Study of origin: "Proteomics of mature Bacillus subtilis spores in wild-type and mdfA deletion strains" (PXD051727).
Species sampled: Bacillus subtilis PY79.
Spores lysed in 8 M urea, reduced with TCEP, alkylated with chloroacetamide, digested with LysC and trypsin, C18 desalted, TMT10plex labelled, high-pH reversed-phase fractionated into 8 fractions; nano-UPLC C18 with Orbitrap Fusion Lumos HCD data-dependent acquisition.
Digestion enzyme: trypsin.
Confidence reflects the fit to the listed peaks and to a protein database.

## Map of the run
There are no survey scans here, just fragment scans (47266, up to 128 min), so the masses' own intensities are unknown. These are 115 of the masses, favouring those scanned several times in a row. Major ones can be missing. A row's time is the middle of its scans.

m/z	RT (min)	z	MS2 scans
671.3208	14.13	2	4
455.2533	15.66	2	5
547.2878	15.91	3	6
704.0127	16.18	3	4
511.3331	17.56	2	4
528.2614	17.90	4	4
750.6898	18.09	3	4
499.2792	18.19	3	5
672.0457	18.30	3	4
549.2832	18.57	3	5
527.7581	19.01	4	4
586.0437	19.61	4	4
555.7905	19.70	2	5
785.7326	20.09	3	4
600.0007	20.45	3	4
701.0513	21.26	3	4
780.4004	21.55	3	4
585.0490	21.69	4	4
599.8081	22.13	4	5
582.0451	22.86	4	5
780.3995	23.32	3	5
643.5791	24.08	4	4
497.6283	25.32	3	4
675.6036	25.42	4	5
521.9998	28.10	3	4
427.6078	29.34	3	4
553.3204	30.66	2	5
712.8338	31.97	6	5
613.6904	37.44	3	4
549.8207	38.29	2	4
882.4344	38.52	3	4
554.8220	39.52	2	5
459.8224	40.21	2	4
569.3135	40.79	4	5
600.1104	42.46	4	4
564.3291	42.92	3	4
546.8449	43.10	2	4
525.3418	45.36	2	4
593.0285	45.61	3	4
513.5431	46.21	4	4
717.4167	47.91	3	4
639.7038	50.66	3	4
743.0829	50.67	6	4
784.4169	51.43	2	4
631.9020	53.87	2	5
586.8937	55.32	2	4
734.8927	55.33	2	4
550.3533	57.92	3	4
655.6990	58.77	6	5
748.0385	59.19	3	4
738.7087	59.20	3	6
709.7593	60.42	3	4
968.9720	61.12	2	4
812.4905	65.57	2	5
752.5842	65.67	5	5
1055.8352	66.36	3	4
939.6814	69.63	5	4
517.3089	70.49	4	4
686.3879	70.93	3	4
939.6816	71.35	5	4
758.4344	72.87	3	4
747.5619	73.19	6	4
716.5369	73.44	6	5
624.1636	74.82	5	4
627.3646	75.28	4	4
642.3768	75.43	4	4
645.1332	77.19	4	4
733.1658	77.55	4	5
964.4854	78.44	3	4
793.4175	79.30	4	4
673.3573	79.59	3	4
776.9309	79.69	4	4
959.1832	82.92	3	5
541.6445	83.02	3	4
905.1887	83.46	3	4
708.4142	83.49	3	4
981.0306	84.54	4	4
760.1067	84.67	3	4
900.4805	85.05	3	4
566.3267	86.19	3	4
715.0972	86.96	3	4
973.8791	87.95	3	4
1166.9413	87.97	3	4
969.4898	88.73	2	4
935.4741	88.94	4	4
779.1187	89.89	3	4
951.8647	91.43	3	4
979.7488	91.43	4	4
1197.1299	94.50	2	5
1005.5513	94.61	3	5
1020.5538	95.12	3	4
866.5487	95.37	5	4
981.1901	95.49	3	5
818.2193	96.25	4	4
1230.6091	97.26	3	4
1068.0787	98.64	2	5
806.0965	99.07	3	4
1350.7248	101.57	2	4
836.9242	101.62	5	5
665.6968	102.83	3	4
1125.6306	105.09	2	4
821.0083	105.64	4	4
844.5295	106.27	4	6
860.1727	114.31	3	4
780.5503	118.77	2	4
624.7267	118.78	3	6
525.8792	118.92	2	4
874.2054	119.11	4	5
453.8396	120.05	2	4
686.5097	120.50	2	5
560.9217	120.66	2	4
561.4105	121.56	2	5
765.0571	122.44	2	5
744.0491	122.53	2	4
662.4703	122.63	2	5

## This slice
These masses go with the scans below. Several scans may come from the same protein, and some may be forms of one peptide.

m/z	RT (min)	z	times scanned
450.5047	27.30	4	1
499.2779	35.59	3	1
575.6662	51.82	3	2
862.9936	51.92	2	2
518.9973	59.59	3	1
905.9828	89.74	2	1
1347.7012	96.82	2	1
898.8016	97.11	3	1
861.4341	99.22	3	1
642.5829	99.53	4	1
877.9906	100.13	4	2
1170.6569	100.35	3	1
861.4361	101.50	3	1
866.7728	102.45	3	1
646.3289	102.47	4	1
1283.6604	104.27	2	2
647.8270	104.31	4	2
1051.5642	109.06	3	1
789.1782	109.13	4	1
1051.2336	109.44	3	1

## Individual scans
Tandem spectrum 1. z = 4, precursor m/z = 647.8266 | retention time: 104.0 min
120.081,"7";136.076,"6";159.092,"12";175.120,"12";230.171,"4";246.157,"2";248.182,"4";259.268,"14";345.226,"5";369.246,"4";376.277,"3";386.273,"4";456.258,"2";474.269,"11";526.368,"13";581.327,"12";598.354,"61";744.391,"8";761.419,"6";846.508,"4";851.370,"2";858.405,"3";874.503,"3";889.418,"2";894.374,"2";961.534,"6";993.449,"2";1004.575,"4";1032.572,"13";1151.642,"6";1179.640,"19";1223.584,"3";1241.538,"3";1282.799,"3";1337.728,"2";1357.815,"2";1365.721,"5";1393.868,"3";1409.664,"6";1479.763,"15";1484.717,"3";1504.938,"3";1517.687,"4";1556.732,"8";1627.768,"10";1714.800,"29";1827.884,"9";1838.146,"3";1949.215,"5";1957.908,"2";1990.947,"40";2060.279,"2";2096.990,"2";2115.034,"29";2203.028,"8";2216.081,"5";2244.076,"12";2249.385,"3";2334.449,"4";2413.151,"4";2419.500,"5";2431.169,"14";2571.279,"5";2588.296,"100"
Potential peptides:
#1 (+229.16)-RPDYISAFWNVVNWDEVAR with a sodium ion in place of a proton (+21.982 Da) (unlocalised)	strong, 90%
Explained peaks: 120.081: imm. F, 136.076: imm. Y, 159.092: imm. W, 175.120: y(1), 230.171: tag ion, 246.157: y(2), 345.226: y(3), 386.273: b(1), 456.258: y(4)-18, 474.269: y(4), 581.327: b(3)-17, 598.354: b(3), 744.391: b(4)-17, 761.419: b(4), 846.508: a(5), 874.503: b(5), 894.374: y(7)-17, 961.534: b(6), 993.449: y(8)-17, 1004.575: a(7), 1032.572: b(7), 1151.642: a(8), 1179.640: b(8), 1223.584: y(10), 1337.728: a(9), 1365.721: b(9), 1409.664: y(11), 1479.763: b(10), 1556.732: y(12), 1627.768: y(13), 1714.800: y(14), 1827.884: y(15), 1990.947: y(16), 2115.034: b(15), 2203.028: y(18), 2216.081: a(16), 2244.076: b(16), 2588.296: precursor

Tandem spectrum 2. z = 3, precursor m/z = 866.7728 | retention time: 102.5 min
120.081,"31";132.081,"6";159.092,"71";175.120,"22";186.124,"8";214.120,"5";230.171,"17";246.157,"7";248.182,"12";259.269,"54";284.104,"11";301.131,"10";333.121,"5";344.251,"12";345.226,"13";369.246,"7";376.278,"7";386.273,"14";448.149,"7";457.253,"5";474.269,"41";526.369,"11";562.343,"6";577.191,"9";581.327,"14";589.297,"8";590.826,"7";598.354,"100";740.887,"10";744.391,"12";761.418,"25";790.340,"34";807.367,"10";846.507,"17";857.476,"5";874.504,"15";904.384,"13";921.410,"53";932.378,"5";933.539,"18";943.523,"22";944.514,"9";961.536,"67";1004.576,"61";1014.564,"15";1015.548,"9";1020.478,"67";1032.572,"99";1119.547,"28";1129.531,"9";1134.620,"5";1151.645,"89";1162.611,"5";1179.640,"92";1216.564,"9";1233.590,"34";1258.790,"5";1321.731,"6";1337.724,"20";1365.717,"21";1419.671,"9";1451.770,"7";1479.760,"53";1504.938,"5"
Compared with scan 1, the neutral mass is about 10.02 Da heavier. The peaks in common include that scan's b(7), b(8), b(9), b(10), y(1), y(2), y(3) and y(4). Moved by the same mass: that scan's y(10) to 1233.590, y(11) to 1419.671.
Potential peptides:
#1 (+229.16)-RPDYISAFWNVVNW(+31.99)DEVAR	strong, 90%
Explained peaks: 120.081: imm. F, 159.092: imm. W, 175.120: y(1), 186.124: int. NV-28, 214.120: int. NV, 230.171: tag ion, 246.157: y(2), 301.131: int. WN, 333.121: int. NW(+31.99), 345.226: y(3), 386.273: b(1), 448.149: int. NW(+31.99)D, 474.269: y(4), 577.191: int. NW(+31.99)DE, 581.327: b(3)-17, 589.297: y(5), 598.354: b(3), 744.391: b(4)-17, 761.418: b(4), 790.340: y(6)-17, 807.367: y(6), 846.507: a(5), 857.476: b(5)-17, 874.504: b(5), 904.384: y(7)-17, 921.410: y(7), 933.539: a(6), 943.523: b(6)-18, 944.514: b(6)-17, 961.536: b(6), 1004.576: a(7), 1014.564: b(7)-18, 1015.548: b(7)-17, 1020.478: y(8), 1032.572: b(7), 1119.547: y(9), 1151.645: a(8), 1162.611: b(8)-17, 1179.640: b(8), 1216.564: y(10)-17, 1233.590: y(10), 1337.724: a(9), 1365.717: b(9), 1419.671: y(11), 1451.770: a(10), 1479.760: b(10)

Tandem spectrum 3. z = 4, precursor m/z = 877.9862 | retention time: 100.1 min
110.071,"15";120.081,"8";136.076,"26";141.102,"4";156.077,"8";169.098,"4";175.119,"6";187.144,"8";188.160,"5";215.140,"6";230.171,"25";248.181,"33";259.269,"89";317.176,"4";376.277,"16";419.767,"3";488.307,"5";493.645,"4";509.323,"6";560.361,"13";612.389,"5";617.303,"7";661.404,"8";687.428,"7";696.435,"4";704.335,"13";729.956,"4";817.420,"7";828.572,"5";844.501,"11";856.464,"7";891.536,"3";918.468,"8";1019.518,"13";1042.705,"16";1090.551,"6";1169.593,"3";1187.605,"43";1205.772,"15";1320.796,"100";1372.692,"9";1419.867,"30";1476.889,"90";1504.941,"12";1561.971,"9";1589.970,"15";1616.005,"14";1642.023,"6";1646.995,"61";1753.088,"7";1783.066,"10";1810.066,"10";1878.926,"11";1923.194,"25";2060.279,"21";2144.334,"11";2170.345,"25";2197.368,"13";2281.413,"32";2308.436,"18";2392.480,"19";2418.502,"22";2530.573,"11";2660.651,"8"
Potential peptides:
#1 (+229.16)-K(+229.16)LQTLYDVGLGYITLGQPATTLSGGEAQR	very strong, 99%
Explained peaks: 136.076: imm. Y, 141.102: int. PA-28, 169.098: int. PA, 175.119: y(1), 187.144: int. TL-28, 215.140: int. TL, 230.171: tag ion, 617.303: y(6), 704.335: y(7), 817.420: y(8), 828.572: b(3), 918.468: y(9), 1019.518: y(10), 1042.705: b(5), 1090.551: y(11), 1169.593: y(12)-18, 1187.605: y(12), 1205.772: b(6), 1320.796: b(7), 1372.692: y(14), 1419.867: b(8), 1476.889: b(9), 1561.971: a(10), 1589.970: b(10), 1646.995: b(11), 1810.066: b(12)

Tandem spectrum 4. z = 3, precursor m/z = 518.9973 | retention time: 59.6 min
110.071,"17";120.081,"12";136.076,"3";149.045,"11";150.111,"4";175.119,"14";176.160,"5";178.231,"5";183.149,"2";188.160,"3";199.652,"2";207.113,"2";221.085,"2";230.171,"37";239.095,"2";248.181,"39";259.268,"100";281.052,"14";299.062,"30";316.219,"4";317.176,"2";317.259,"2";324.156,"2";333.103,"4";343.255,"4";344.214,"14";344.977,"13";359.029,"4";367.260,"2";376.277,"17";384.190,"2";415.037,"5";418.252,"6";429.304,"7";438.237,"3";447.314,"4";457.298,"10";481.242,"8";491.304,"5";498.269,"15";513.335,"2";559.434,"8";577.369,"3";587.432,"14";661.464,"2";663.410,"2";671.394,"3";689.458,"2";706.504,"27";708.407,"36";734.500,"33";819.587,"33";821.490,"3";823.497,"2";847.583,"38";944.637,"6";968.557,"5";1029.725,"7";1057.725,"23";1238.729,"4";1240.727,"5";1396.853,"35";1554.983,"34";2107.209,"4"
Potential peptides:
#1 (+229.16)-K(+229.16)FIPLPPER	very strong, 99%
Explained peaks: 120.081: imm. F, 175.119: y(1), 230.171: tag ion, 324.156: int. PPE, 384.190: y(3)-17, 481.242: y(4)-17, 498.269: y(4), 559.434: a(1), 587.432: b(1), 706.504: a(2), 708.407: y(6), 734.500: b(2), 819.587: a(3), 821.490: y(7), 847.583: b(3), 944.637: b(4), 968.557: y(8), 1029.725: a(5), 1057.725: b(5), 1554.983: precursor

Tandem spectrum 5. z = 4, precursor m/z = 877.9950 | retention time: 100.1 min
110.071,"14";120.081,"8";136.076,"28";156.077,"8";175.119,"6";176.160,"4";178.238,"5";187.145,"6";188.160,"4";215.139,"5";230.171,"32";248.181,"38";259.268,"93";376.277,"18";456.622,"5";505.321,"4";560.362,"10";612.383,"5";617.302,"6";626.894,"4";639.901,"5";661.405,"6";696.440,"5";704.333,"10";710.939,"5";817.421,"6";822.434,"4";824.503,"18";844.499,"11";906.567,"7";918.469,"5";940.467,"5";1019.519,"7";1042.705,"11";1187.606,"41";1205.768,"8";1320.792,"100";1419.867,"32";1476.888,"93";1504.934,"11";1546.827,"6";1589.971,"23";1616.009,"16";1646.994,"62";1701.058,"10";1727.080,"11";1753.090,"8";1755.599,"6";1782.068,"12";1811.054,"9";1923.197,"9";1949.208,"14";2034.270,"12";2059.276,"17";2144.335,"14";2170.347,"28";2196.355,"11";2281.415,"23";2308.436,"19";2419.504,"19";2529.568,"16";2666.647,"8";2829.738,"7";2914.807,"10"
The same precursor as scan 3 and at about the same time. Recurring here: scan 3's b(11), y(1), y(6), y(7), y(8), y(9), y(10) and y(12).
Potential peptides:
#1 (+229.16)-K(+229.16)LQTLYDVGLGYITLGQPATTLSGGEAQR	very strong, 99%
Explained peaks: 136.076: imm. Y, 175.119: y(1), 187.145: int. TL-28, 215.139: int. TL, 230.171: tag ion, 617.302: y(6), 704.333: y(7), 817.421: y(8), 918.469: y(9), 1019.519: y(10), 1042.705: b(5), 1187.606: y(12), 1205.768: b(6), 1320.792: b(7), 1419.867: b(8), 1476.888: b(9), 1589.971: b(10), 1646.994: b(11)

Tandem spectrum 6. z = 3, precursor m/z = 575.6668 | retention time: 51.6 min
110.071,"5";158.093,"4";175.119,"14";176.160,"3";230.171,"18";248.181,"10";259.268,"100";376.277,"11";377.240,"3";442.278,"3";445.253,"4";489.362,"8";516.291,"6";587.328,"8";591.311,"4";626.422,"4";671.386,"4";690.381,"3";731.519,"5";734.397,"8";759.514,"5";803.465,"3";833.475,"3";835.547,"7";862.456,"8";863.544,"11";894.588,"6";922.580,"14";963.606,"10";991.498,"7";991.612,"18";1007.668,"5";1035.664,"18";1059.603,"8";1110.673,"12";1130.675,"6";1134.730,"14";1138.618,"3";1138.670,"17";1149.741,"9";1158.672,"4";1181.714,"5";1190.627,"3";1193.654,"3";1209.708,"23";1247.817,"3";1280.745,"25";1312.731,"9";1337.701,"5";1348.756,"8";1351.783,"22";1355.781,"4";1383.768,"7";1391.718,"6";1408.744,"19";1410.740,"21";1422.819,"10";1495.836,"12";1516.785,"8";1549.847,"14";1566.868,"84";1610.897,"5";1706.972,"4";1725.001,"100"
Potential peptides:
#1 (+229.16)-FK(+229.16)EQFAAAAAGR	very strong, 99%
Explained peaks: 158.093: y(1)-17, 175.119: y(1), 230.171: tag ion, 377.240: b(1), 445.253: y(5), 516.291: y(6), 587.328: y(7), 734.397: y(8), 835.547: a(3), 862.456: y(9), 863.544: b(3), 991.498: y(10), 1110.673: a(5), 1138.670: b(5), 1181.714: a(6), 1209.708: b(6), 1280.745: b(7), 1348.756: y(11), 1351.783: b(8), 1422.819: b(9), 1725.001: precursor

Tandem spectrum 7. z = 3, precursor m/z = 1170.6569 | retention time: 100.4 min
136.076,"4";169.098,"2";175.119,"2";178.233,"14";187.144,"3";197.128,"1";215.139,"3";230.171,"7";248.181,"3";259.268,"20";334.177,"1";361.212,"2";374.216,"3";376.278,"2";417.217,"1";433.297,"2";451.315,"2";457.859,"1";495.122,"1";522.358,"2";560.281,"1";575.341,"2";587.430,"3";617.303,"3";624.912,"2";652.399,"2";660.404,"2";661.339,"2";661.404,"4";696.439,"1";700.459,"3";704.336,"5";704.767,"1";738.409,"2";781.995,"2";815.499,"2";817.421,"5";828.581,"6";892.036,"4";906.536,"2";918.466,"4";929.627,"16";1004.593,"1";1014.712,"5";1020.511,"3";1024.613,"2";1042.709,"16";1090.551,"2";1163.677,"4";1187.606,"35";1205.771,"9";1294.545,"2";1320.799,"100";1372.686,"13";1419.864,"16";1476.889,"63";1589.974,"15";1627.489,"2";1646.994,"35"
Potential peptides:
#1 (+229.16)-K(+229.16)LQTLYDVGLGYITLGQPATTLSGGEAQR selected as M+1	very strong, 99%
Explained peaks: 136.076: imm. Y, 169.098: int. PA, 175.119: y(1), 187.144: int. TL-28, 197.128: int. TL-18, 215.139: int. TL, 230.171: tag ion, 334.177: int. LGY, 374.216: y(3), 560.281: y(5), 587.430: b(1), 617.303: y(6), 704.336: y(7), 817.421: y(8), 828.581: b(3), 918.466: y(9), 929.627: b(4), 1014.712: a(5), 1042.709: b(5), 1090.551: y(11), 1187.606: y(12), 1205.771: b(6), 1320.799: b(7), 1372.686: y(14), 1419.864: b(8), 1476.889: b(9), 1589.974: b(10), 1646.994: b(11)

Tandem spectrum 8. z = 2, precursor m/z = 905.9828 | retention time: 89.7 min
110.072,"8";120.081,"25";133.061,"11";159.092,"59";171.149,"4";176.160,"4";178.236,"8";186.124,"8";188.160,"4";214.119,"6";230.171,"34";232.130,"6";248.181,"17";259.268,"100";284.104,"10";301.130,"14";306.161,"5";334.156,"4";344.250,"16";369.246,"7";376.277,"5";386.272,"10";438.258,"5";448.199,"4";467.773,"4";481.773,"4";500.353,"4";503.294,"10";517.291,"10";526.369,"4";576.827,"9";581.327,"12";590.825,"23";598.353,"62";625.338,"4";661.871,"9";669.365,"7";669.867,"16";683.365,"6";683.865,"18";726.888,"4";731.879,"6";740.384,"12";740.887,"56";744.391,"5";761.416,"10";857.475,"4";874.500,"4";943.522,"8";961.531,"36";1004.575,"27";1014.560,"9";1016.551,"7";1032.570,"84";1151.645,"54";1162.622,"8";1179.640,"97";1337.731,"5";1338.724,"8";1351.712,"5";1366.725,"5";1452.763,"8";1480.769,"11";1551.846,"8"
Potential peptides:
#1 (+229.16)-RPDYISAFWNVVN selected as M+1	strong, 95%
Explained peaks: 120.081: imm. F, 133.061: y(1), 159.092: imm. W, 214.119: y(2)-18, 230.171: tag ion, 232.130: y(2), 301.130: int. WN, 306.161: int. FW-28, 334.156: int. FW, 386.272: b(1), 448.199: int. FWN, 581.327: b(3)-17, 598.353: b(3), 683.365: b(9)^2+, 683.865: b(9)^2+ isotope, 740.384: b(10)^2+, 740.887: b(10)^2+ isotope, 744.391: b(4)-17, 761.416: b(4), 857.475: b(5)-17, 874.500: b(5), 943.522: b(6)-18, 961.531: b(6), 1004.575: a(7), 1014.560: b(7)-18, 1032.570: b(7), 1151.645: a(8), 1162.622: b(8)-17, 1179.640: b(8)

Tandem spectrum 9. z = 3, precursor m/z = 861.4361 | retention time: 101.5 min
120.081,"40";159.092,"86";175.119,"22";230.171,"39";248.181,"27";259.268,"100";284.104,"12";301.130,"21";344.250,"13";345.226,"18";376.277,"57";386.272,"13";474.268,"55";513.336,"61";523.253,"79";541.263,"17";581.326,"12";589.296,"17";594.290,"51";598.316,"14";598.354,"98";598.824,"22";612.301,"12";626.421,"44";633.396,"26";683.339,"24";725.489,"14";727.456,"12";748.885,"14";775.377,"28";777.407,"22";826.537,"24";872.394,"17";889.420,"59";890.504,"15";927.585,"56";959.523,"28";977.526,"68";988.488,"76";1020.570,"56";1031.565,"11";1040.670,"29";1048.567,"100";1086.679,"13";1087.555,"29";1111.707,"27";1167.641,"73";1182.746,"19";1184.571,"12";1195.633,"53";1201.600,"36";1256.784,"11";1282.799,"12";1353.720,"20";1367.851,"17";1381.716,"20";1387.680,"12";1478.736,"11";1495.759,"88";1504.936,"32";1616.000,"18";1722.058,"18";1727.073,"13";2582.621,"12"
Potential peptides: no confident match

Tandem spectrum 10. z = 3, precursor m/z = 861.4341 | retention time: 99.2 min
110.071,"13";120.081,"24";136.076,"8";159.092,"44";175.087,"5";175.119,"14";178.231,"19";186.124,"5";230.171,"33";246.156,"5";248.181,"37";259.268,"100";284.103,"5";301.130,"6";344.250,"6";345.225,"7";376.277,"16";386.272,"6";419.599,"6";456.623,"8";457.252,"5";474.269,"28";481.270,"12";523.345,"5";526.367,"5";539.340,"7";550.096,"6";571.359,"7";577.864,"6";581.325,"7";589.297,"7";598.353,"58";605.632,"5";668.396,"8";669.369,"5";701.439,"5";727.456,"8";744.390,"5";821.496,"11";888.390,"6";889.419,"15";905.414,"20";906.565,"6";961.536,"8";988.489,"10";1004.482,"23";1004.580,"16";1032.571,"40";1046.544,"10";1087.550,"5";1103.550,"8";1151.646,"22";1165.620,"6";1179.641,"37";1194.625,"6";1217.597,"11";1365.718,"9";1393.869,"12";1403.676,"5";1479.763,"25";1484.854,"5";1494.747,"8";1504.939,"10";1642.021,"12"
Compared with scan 1, the neutral mass is about 6.00 Da lighter. The peaks in common include that scan's b(7), b(8), b(9), b(10), y(1), y(2), y(3) and y(4). Moved by the same mass: scan 1's y(10) to 1217.597, y(11) to 1403.676.
Potential peptides:
#1 (+229.16)-RPDYISAFWNVVNW(+15.99)DEVAR	moderate, 75%
Explained peaks: 120.081: imm. F, 136.076: imm. Y, 159.092: imm. W, 175.119: y(1), 230.171: tag ion, 246.156: y(2), 301.130: int. WN, 345.225: y(3), 386.272: b(1), 474.269: y(4), 481.270: b(6)^2+, 581.325: b(3)-17, 589.297: y(5), 598.353: b(3), 744.390: b(4)-17, 888.390: y(7)-17, 905.414: y(7), 961.536: b(6), 1004.482: y(8), 1004.580: a(7), 1032.571: b(7), 1103.550: y(9), 1151.646: a(8), 1179.641: b(8), 1217.597: y(10), 1365.718: b(9), 1403.676: y(11), 1479.763: b(10)

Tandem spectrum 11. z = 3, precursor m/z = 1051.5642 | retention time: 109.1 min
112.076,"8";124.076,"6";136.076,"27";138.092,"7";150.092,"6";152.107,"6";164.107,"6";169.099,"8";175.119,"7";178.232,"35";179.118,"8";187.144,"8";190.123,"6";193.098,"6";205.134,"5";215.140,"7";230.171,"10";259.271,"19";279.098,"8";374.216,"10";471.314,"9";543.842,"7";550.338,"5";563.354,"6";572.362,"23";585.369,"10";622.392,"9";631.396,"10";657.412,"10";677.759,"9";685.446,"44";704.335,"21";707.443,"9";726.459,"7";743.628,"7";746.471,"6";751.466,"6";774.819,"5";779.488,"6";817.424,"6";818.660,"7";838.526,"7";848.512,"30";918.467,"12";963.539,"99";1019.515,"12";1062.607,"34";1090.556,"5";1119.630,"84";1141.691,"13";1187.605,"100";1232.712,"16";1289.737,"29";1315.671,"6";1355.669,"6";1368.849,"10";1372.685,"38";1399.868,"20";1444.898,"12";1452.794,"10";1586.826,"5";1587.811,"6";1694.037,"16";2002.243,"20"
Potential peptides:
#1 (+229.16)-LQTLYDVGLGYITLGQPATTLSGGEAQR selected as M+1	very strong, 99%
Explained peaks: 136.076: imm. Y, 169.099: int. PA, 175.119: y(1), 187.144: int. TL-28, 215.140: int. TL, 230.171: tag ion, 279.098: int. YD, 374.216: y(3), 471.314: b(2), 572.362: b(3), 685.446: b(4), 704.335: y(7), 817.424: y(8), 848.512: b(5), 918.467: y(9), 963.539: b(6), 1019.515: y(10), 1062.607: b(7), 1090.556: y(11), 1119.630: b(8), 1187.605: y(12), 1232.712: b(9), 1289.737: b(10), 1315.671: y(13), 1355.669: y(14)-17, 1372.685: y(14), 1452.794: b(11), 1586.826: y(16)

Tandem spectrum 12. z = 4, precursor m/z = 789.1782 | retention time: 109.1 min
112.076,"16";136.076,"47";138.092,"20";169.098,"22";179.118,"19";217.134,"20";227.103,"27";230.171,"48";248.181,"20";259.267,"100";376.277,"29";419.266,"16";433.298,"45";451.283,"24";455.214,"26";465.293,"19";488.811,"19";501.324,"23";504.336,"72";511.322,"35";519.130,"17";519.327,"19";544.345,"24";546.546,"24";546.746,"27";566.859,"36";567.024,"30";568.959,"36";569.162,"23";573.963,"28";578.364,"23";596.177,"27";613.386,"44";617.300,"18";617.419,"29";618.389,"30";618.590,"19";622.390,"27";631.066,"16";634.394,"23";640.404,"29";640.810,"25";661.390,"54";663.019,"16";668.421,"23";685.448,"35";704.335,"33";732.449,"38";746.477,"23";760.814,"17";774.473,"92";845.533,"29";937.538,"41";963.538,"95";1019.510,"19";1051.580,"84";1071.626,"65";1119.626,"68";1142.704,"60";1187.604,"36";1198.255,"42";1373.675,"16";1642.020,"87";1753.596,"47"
Potential peptides:
#1 (+229.16)-LQTLYDVGLGYITLGQPATTLSGGEAQR selected as M+2	strong, 85%
Explained peaks: 136.076: imm. Y, 230.171: tag ion, 617.300: y(6), 668.421: b(4)-17, 685.448: b(4), 704.335: y(7), 963.538: b(6), 1019.510: y(10), 1119.626: b(8), 1187.604: y(12)

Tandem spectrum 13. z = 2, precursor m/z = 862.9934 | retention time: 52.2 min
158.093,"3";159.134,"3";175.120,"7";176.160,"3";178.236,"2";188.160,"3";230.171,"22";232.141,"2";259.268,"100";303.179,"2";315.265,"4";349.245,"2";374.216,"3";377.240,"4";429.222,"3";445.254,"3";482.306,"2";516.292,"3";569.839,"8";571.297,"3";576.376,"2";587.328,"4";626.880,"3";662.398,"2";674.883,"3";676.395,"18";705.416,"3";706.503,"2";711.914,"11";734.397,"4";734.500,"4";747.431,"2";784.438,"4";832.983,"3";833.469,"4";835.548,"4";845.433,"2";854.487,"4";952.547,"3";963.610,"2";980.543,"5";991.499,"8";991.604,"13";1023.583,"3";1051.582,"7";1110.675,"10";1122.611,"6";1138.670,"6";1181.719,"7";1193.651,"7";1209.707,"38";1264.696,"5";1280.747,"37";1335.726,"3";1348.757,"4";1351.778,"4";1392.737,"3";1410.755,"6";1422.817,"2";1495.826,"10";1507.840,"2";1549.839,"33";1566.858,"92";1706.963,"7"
Same neutral mass as scan 6, in a different charge state. Recurring here: scan 6's b(9), y(1), y(5), y(6), y(7), y(8), y(10) and y(11).
Potential peptides:
#1 (+229.16)-FK(+229.16)EQFAAAAAGR	very strong, 99%
Explained peaks: 158.093: y(1)-17, 175.120: y(1), 230.171: tag ion, 232.141: y(2), 303.179: y(3), 349.245: a(1), 374.216: y(4), 377.240: b(1), 445.254: y(5), 516.292: y(6), 587.328: y(7), 674.883: y(11)^2+, 676.395: b(8)^2+, 706.503: a(2), 711.914: b(9)^2+, 734.397: y(8), 734.500: b(2), 747.431: b(10)^2+, 835.548: a(3), 845.433: y(9)-17, 854.487: precursor-17^2+, 963.610: a(4), 991.499: y(10), 991.604: b(4), 1110.675: a(5), 1138.670: b(5), 1181.719: a(6), 1209.707: b(6), 1280.747: b(7), 1348.757: y(11), 1351.778: b(8), 1422.817: b(9)

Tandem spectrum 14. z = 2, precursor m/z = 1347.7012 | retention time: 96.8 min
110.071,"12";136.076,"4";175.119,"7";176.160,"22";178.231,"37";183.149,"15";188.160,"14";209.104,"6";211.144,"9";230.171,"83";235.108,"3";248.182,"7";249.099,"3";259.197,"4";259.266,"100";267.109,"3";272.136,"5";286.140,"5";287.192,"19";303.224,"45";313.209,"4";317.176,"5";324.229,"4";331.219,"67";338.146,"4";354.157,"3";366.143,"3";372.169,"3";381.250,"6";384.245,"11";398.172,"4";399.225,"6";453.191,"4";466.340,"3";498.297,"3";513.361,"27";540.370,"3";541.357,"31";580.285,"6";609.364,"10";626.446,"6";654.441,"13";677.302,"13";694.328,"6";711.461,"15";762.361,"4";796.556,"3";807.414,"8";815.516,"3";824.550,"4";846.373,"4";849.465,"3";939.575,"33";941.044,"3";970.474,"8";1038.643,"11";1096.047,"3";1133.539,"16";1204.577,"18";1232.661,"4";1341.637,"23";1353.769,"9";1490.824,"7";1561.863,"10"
Potential peptides:
#1 (+229.16)-TPILGLDVWEHAYYLNYQNR	very strong, 99%
Explained peaks: 110.071: imm. H, 136.076: imm. Y, 175.119: y(1), 183.149: int. PI-28, 209.104: int. HA, 211.144: int. PI, 230.171: tag ion, 235.108: int. AY, 249.099: int. EH-18, 267.109: int. EH, 272.136: y(2)-17, 286.140: int. GLD, 303.224: a(1), 324.229: int. PIL, 331.219: b(1), 338.146: int. EHA, 372.169: int. HAY, 381.250: int. PILG, 398.172: int. AYY, 399.225: int. LGLD, 453.191: int. WEH, 513.361: a(3), 541.357: b(3), 580.285: y(4), 609.364: int. PILGLD, 626.446: a(4), 654.441: b(4), 677.302: y(5)-17, 694.328: y(5), 711.461: b(5), 796.556: a(6), 807.414: y(6), 824.550: b(6), 939.575: b(7), 970.474: y(7), 1038.643: b(8), 1133.539: y(8), 1204.577: y(9), 1341.637: y(10), 1353.769: b(10), 1490.824: b(11), 1561.863: b(12)

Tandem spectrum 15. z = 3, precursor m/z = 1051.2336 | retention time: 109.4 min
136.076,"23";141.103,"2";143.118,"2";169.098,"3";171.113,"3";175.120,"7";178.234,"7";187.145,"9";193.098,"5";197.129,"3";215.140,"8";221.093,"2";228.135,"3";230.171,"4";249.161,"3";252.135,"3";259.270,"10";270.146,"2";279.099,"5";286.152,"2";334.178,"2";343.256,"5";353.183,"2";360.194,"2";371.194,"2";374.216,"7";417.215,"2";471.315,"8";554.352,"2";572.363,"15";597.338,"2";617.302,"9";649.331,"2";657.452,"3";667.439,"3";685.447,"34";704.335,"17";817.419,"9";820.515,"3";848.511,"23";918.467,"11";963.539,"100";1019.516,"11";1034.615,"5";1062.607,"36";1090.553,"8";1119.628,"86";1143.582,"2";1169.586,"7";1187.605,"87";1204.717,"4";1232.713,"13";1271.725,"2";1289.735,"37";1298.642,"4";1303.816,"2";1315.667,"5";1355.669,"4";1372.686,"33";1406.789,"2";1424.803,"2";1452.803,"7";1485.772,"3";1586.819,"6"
Against scan 3, this peptide measures about 357.24 Da lighter. Recurring here: that scan's y(6), y(7), y(8), y(9), y(10), y(11), y(12) and y(14). Shifted by that mass: that scan's b(7) to 963.539 (b(6) here), b(8) to 1062.607 (b(7) here), b(9) to 1119.628 (b(8) here), b(10) to 1232.713 (b(9) here), b(11) to 1289.735 (b(10) here).
Potential peptides:
#1 (+229.16)-LQTLYDVGLGYITLGQPATTLSGGEAQR	very strong, 99%
Explained peaks: 136.076: imm. Y, 141.103: int. PA-28, 143.118: int. GL-28, 169.098: int. PA, 171.113: int. GL, 175.120: y(1), 187.145: int. TL-28, 193.098: int. GY-28, 197.129: int. TL-18, 215.140: int. TL, 221.093: int. GY, 228.135: int. GLG, 230.171: tag ion, 252.135: y(4)^2+, 270.146: int. PAT, 279.099: int. YD, 286.152: y(2)-17, 334.178: int. LGY, 343.256: b(1), 371.194: int. PATT, 374.216: y(3), 471.315: b(2), 554.352: b(3)-18, 572.363: b(3), 617.302: y(6), 649.331: y(13)-18^2+, 657.452: a(4), 667.439: b(4)-18, 685.447: b(4), 704.335: y(7), 817.419: y(8), 820.515: a(5), 848.511: b(5), 918.467: y(9), 963.539: b(6), 1019.516: y(10), 1034.615: a(7), 1062.607: b(7), 1090.553: y(11), 1119.628: b(8), 1169.586: y(12)-18, 1187.605: y(12), 1204.717: a(9), 1232.713: b(9), 1271.725: b(10)-18, 1289.735: b(10), 1298.642: y(13)-17, 1315.667: y(13), 1355.669: y(14)-17, 1372.686: y(14), 1424.803: a(11), 1452.803: b(11), 1485.772: y(15), 1586.819: y(16)

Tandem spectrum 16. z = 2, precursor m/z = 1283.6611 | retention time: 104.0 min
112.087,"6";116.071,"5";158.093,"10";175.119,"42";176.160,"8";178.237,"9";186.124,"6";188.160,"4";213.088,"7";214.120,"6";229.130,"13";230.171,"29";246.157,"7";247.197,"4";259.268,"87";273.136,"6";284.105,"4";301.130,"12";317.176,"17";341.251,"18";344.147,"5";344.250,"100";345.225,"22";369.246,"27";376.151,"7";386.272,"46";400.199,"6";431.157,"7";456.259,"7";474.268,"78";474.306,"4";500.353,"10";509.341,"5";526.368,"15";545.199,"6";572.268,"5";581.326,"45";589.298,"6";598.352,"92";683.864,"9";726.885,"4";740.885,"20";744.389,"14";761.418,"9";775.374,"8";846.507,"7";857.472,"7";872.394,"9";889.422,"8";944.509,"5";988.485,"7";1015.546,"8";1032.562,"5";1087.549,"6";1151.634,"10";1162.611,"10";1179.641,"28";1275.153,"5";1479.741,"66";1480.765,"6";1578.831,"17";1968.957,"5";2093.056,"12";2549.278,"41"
Compared with scan 1, the neutral mass is about 21.97 Da lighter. Recurring here: scan 1's b(3), b(4), b(7), b(8), y(1), y(2), y(3) and y(4). Moved by the same mass: that scan's b(15) to 2093.056, y(16) to 1968.957.
Potential peptides:
#1 (+229.16)-RPDYISAFWNVVNWDEVAR	very strong, 99%
Explained peaks: 112.087: imm. R-17, 158.093: y(1)-17, 175.119: y(1), 186.124: int. NV-28, 213.088: int. PD, 214.120: int. NV, 229.130: y(2)-17, 230.171: tag ion, 246.157: y(2), 273.136: int. WN-28, 301.130: int. WN, 344.147: int. DEV, 345.225: y(3), 376.151: int. PDY, 386.272: b(1), 400.199: int. WNV, 431.157: int. WDE, 456.259: y(4)-18, 474.268: y(4), 545.199: int. NWDE, 572.268: y(5)-17, 581.326: b(3)-17, 589.298: y(5), 598.352: b(3), 744.389: b(4)-17, 761.418: b(4), 775.374: y(6), 857.472: b(5)-17, 872.394: y(7)-17, 889.422: y(7), 944.509: b(6)-17, 988.485: y(8), 1015.546: b(7)-17, 1032.562: b(7), 1087.549: y(9), 1162.611: b(8)-17, 1179.641: b(8), 1275.153: precursor-17^2+, 1578.831: b(11), 1968.957: y(16), 2093.056: b(15)

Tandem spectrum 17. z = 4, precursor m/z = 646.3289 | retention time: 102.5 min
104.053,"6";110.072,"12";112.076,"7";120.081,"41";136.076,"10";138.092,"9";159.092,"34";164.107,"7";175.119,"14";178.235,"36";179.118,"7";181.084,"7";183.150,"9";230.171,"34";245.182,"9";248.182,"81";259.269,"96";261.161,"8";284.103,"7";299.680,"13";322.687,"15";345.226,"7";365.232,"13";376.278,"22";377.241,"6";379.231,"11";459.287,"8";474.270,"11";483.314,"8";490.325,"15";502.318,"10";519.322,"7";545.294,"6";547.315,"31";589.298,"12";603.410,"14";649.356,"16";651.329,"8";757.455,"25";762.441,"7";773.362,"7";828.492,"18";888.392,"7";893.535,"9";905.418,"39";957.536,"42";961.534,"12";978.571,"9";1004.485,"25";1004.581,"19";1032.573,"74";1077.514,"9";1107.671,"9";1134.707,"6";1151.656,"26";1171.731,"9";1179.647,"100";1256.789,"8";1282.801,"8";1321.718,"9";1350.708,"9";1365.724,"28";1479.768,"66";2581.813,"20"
Against scan 16, the neutral mass is about 15.98 Da heavier. The peaks in common include scan 16's b(7), b(8), y(1), y(3), y(4) and y(5). Shifted by that mass: that scan's y(7) to 905.418, y(8) to 1004.485.
Potential peptides:
#1 (+229.16)-RPDYISAFWNVVNW(+15.99)DEVAR	moderate, 75%
Explained peaks: 120.081: imm. F, 136.076: imm. Y, 159.092: imm. W, 175.119: y(1), 230.171: tag ion, 299.680: b(3)^2+, 345.226: y(3), 474.270: y(4), 589.298: y(5), 773.362: y(6)-18, 888.392: y(7)-17, 905.418: y(7), 961.534: b(6), 1004.485: y(8), 1004.581: a(7), 1032.573: b(7), 1179.647: b(8), 1365.724: b(9), 1479.768: b(10)

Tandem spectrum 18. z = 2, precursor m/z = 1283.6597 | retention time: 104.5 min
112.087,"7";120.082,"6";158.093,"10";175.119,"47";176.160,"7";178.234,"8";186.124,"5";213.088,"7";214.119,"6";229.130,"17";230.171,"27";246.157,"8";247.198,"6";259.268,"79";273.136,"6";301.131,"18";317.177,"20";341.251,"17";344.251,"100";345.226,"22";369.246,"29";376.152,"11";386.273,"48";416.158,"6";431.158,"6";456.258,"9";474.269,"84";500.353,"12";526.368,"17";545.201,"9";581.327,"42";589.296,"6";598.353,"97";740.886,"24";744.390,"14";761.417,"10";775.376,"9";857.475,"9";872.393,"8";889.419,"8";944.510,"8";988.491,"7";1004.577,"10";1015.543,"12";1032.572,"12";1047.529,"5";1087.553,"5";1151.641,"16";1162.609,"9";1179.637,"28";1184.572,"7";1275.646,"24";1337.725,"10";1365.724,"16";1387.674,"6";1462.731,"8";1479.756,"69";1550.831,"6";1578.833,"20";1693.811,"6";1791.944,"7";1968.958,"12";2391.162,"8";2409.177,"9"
Same precursor as scan 16. Shared peaks include scan 16's y(3), y(4), y(5), y(6), y(7), y(8), y(9) and y(16).
Potential peptides:
#1 (+229.16)-RPDYISAFWNVVNWDEVAR	very strong, 99%
Explained peaks: 112.087: imm. R-17, 120.082: imm. F, 158.093: y(1)-17, 175.119: y(1), 186.124: int. NV-28, 213.088: int. PD, 214.119: int. NV, 229.130: y(2)-17, 230.171: tag ion, 246.157: y(2), 273.136: int. WN-28, 301.131: int. WN, 345.226: y(3), 376.152: int. PDY, 386.273: b(1), 416.158: int. NWD, 431.158: int. WDE, 456.258: y(4)-18, 474.269: y(4), 545.201: int. NWDE, 581.327: b(3)-17, 589.296: y(5), 598.353: b(3), 744.390: b(4)-17, 761.417: b(4), 775.376: y(6), 857.475: b(5)-17, 872.393: y(7)-17, 889.419: y(7), 944.510: b(6)-17, 988.491: y(8), 1004.577: a(7), 1015.543: b(7)-17, 1032.572: b(7), 1087.553: y(9), 1151.641: a(8), 1162.609: b(8)-17, 1179.637: b(8), 1184.572: y(10)-17, 1337.725: a(9), 1365.724: b(9), 1387.674: y(11), 1462.731: b(10)-17, 1479.756: b(10), 1550.831: a(11), 1578.833: b(11), 1791.944: b(13), 1968.958: y(16)

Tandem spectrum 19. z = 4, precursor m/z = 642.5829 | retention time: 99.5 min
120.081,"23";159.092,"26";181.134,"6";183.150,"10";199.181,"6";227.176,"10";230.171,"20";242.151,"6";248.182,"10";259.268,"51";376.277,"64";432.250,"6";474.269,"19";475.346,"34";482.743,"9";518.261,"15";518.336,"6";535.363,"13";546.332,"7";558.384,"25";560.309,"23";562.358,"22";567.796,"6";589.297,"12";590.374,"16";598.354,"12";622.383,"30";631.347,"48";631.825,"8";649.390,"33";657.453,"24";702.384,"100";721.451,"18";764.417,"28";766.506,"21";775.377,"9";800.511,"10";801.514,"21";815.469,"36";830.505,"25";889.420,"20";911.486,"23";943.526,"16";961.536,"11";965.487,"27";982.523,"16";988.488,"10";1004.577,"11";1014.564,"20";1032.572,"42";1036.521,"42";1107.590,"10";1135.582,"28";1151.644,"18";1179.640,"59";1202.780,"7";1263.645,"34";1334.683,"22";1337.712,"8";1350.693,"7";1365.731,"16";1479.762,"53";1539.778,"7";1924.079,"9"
Potential peptides:
#1 (+229.16)-RPDYISAFWNVVNWDEVAR selected as M+1	very strong, 99%
Explained peaks: 120.081: imm. F, 159.092: imm. W, 230.171: tag ion, 474.269: y(4), 589.297: y(5), 598.354: b(3), 775.377: y(6), 889.420: y(7), 943.526: b(6)-18, 961.536: b(6), 988.488: y(8), 1004.577: a(7), 1014.564: b(7)-18, 1032.572: b(7), 1151.644: a(8), 1179.640: b(8), 1365.731: b(9), 1479.762: b(10)

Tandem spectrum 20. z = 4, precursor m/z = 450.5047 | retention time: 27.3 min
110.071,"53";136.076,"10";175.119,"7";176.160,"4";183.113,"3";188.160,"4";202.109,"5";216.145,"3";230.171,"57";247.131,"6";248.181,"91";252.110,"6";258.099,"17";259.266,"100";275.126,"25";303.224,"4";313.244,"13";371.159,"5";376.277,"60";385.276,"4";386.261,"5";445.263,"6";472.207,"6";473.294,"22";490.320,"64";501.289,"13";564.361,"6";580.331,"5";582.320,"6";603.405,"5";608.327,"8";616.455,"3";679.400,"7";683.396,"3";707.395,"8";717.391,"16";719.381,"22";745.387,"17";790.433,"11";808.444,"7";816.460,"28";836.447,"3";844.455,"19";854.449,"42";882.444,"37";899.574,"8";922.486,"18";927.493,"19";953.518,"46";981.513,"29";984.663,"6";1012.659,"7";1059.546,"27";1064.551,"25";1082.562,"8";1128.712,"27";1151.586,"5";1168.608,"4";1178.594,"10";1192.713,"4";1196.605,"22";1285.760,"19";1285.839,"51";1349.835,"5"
Potential peptides:
#1 (+229.16)-HHNTYVTNLNK(+229.16)	very strong, 99%
Explained peaks: 110.071: imm. H, 136.076: imm. Y, 230.171: tag ion, 376.277: y(1), 473.294: y(2)-17, 490.320: y(2), 603.405: y(3), 719.381: b(4), 854.449: a(5), 882.444: b(5), 953.518: a(6), 981.513: b(6), 1064.551: b(7)-18, 1082.562: b(7), 1168.608: a(8), 1178.594: b(8)-18, 1196.605: b(8)

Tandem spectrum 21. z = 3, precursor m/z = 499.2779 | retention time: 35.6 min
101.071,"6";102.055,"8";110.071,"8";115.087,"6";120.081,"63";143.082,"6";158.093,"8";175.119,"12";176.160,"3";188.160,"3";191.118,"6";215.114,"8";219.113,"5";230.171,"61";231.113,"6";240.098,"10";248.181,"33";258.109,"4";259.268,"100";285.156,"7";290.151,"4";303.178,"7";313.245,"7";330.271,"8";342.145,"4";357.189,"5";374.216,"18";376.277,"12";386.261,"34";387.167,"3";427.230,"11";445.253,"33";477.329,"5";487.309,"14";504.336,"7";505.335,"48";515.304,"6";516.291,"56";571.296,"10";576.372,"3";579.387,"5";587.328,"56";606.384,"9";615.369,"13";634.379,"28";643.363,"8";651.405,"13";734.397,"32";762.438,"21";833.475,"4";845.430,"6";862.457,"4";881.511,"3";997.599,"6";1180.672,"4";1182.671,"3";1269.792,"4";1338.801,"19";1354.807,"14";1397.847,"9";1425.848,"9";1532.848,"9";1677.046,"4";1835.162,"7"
Relative to scan 13, this peptide measures about 229.16 Da lighter. Recurring here: that scan's y(1), y(3), y(4), y(5), y(6), y(7) and y(8). Moved by the same mass: that scan's b(2) to 505.335, b(4) to 762.438.
Potential peptides:
#1 FK(+229.16)EQFAAAAAGR	very strong, 99%
Explained peaks: 101.071: imm. Q, 102.055: imm. E, 115.087: int. AA-28, 120.081: imm. F, 143.082: int. AA, 158.093: y(1)-17, 175.119: y(1), 191.118: int. FA-28, 215.114: y(2)-17, 219.113: int. FA, 230.171: tag ion, 240.098: int. EQ-18, 258.109: int. EQ, 285.156: int. AAAA, 290.151: int. FAA, 303.178: y(3), 357.189: y(4)-17, 374.216: y(4), 445.253: y(5), 487.309: int. K(+229.16)E, 505.335: b(2), 516.291: y(6), 587.328: y(7), 606.384: a(3), 615.369: int. K(+229.16)EQ, 634.379: b(3), 734.397: y(8), 762.438: b(4), 845.430: y(9)-17, 862.457: y(9)

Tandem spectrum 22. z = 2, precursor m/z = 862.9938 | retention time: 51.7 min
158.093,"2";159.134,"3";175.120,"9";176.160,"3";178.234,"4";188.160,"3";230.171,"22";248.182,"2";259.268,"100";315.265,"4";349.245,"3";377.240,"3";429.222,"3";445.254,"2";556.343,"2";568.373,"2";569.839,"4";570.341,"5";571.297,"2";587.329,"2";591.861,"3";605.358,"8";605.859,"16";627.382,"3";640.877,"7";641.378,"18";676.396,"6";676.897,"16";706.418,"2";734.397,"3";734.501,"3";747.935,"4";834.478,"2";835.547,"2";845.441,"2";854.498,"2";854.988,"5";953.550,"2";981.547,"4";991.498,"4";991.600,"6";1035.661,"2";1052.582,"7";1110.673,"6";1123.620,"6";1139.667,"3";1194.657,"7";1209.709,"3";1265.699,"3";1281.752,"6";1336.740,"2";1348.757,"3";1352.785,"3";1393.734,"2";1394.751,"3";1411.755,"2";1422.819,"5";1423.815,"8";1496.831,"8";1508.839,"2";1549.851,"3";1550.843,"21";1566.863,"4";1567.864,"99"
The same precursor as scan 13. The peaks in common include scan 13's b(8)^2+, b(9), y(1), y(5), y(7), y(8), y(10) and y(11).
Potential peptides:
#1 (+229.16)-FK(+229.16)EQFAAAAAGR	very strong, 99%
Explained peaks: 158.093: y(1)-17, 175.120: y(1), 230.171: tag ion, 349.245: a(1), 377.240: b(1), 445.254: y(5), 587.329: y(7), 605.358: b(6)^2+, 640.877: b(7)^2+, 676.396: b(8)^2+, 734.397: y(8), 734.501: b(2), 835.547: a(3), 991.498: y(10), 991.600: b(4), 1209.709: b(6), 1348.757: y(11), 1422.819: b(9), 1423.815: b(9) isotope

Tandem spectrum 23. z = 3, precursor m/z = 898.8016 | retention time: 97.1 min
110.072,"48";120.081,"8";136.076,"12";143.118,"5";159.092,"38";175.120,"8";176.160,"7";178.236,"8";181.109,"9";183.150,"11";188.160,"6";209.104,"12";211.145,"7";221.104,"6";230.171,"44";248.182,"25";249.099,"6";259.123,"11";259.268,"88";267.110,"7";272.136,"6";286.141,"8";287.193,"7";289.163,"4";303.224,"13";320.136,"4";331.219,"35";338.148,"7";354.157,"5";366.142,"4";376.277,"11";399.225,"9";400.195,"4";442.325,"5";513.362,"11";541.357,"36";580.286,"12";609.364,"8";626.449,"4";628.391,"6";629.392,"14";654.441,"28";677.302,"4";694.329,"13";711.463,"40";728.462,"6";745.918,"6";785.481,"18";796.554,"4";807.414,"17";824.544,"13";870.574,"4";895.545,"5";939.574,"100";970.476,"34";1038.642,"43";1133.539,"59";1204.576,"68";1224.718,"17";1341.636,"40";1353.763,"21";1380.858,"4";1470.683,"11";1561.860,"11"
Same neutral mass as scan 14, in a different charge state and at about the same time. Shared peaks include scan 14's y(1), y(4), y(5), y(6), y(7), y(8), y(9) and y(10).
Potential peptides:
#1 (+229.16)-TPILGLDVWEHAYYLNYQNR	very strong, 99%
Explained peaks: 110.072: imm. H, 136.076: imm. Y, 159.092: imm. W, 175.120: y(1), 181.109: int. HA-28, 183.150: int. PI-28, 209.104: int. HA, 211.145: int. PI, 230.171: tag ion, 249.099: int. EH-18, 267.110: int. EH, 272.136: y(2)-17, 286.141: int. GLD, 289.163: y(2), 303.224: a(1), 320.136: int. EHA-18, 331.219: b(1), 338.148: int. EHA, 399.225: int. LGLD, 400.195: y(3)-17, 513.362: a(3), 541.357: b(3), 580.286: y(4), 609.364: int. PILGLD, 626.449: a(4), 654.441: b(4), 677.302: y(5)-17, 694.329: y(5), 711.463: b(5), 745.918: b(11)^2+, 796.554: a(6), 807.414: y(6), 824.544: b(6), 939.574: b(7), 970.476: y(7), 1038.642: b(8), 1133.539: y(8), 1204.576: y(9), 1224.718: b(9), 1341.636: y(10), 1353.763: b(10), 1470.683: y(11), 1561.860: b(12)

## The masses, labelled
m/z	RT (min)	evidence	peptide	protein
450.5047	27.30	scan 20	(+229.16)-HHNTYVTNLNK(+229.16)	sodA
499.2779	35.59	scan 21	FK(+229.16)EQFAAAAAGR	sodA
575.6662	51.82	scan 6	(+229.16)-FK(+229.16)EQFAAAAAGR	sodA
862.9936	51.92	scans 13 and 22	(+229.16)-FK(+229.16)EQFAAAAAGR	sodA
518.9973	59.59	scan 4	(+229.16)-K(+229.16)FIPLPPER	uvrA
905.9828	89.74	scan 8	(+229.16)-RPDYISAFWNVVN selected as M+1	sodA
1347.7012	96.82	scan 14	(+229.16)-TPILGLDVWEHAYYLNYQNR	sodA
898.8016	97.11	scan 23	(+229.16)-TPILGLDVWEHAYYLNYQNR	sodA
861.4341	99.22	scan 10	(+229.16)-RPDYISAFWNVVNW(+15.99)DEVAR (uncertain)	sodA, if the peptide is right
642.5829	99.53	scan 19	(+229.16)-RPDYISAFWNVVNWDEVAR selected as M+1	sodA
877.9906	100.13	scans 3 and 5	(+229.16)-K(+229.16)LQTLYDVGLGYITLGQPATTLSGGEAQR	uvrA
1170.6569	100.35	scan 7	(+229.16)-K(+229.16)LQTLYDVGLGYITLGQPATTLSGGEAQR selected as M+1	uvrA
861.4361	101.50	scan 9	unknown	-
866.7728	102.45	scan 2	(+229.16)-RPDYISAFWNVVNW(+31.99)DEVAR	sodA
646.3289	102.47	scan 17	(+229.16)-RPDYISAFWNVVNW(+15.99)DEVAR (uncertain)	sodA, if the peptide is right
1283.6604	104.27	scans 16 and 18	(+229.16)-RPDYISAFWNVVNWDEVAR	sodA
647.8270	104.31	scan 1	(+229.16)-RPDYISAFWNVVNWDEVAR and a sodium ion in place of a proton (+21.982 Da), position not fixed by the fragments	sodA
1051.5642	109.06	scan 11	(+229.16)-LQTLYDVGLGYITLGQPATTLSGGEAQR selected as M+1	uvrA
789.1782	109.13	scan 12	(+229.16)-LQTLYDVGLGYITLGQPATTLSGGEAQR selected as M+2	uvrA
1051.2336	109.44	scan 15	(+229.16)-LQTLYDVGLGYITLGQPATTLSGGEAQR	uvrA

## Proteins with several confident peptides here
- Scans 1, 2, 6, 8, 13, 14, 16, 18, 19, 20, 21, 22 and 23: 5 peptides of Superoxide dismutase [Mn] (sodA, P54375). These scans cover residues 31-41, 115-126 and 158-196 of its 202 residues. Scans 10 and 17 may belong here too.
- Scans 3, 4, 5, 7, 11, 12 and 15: 3 peptides of UvrABC system protein A (uvrA, O34863). These scans cover residues 596-604 and 807-835 of its 957 residues.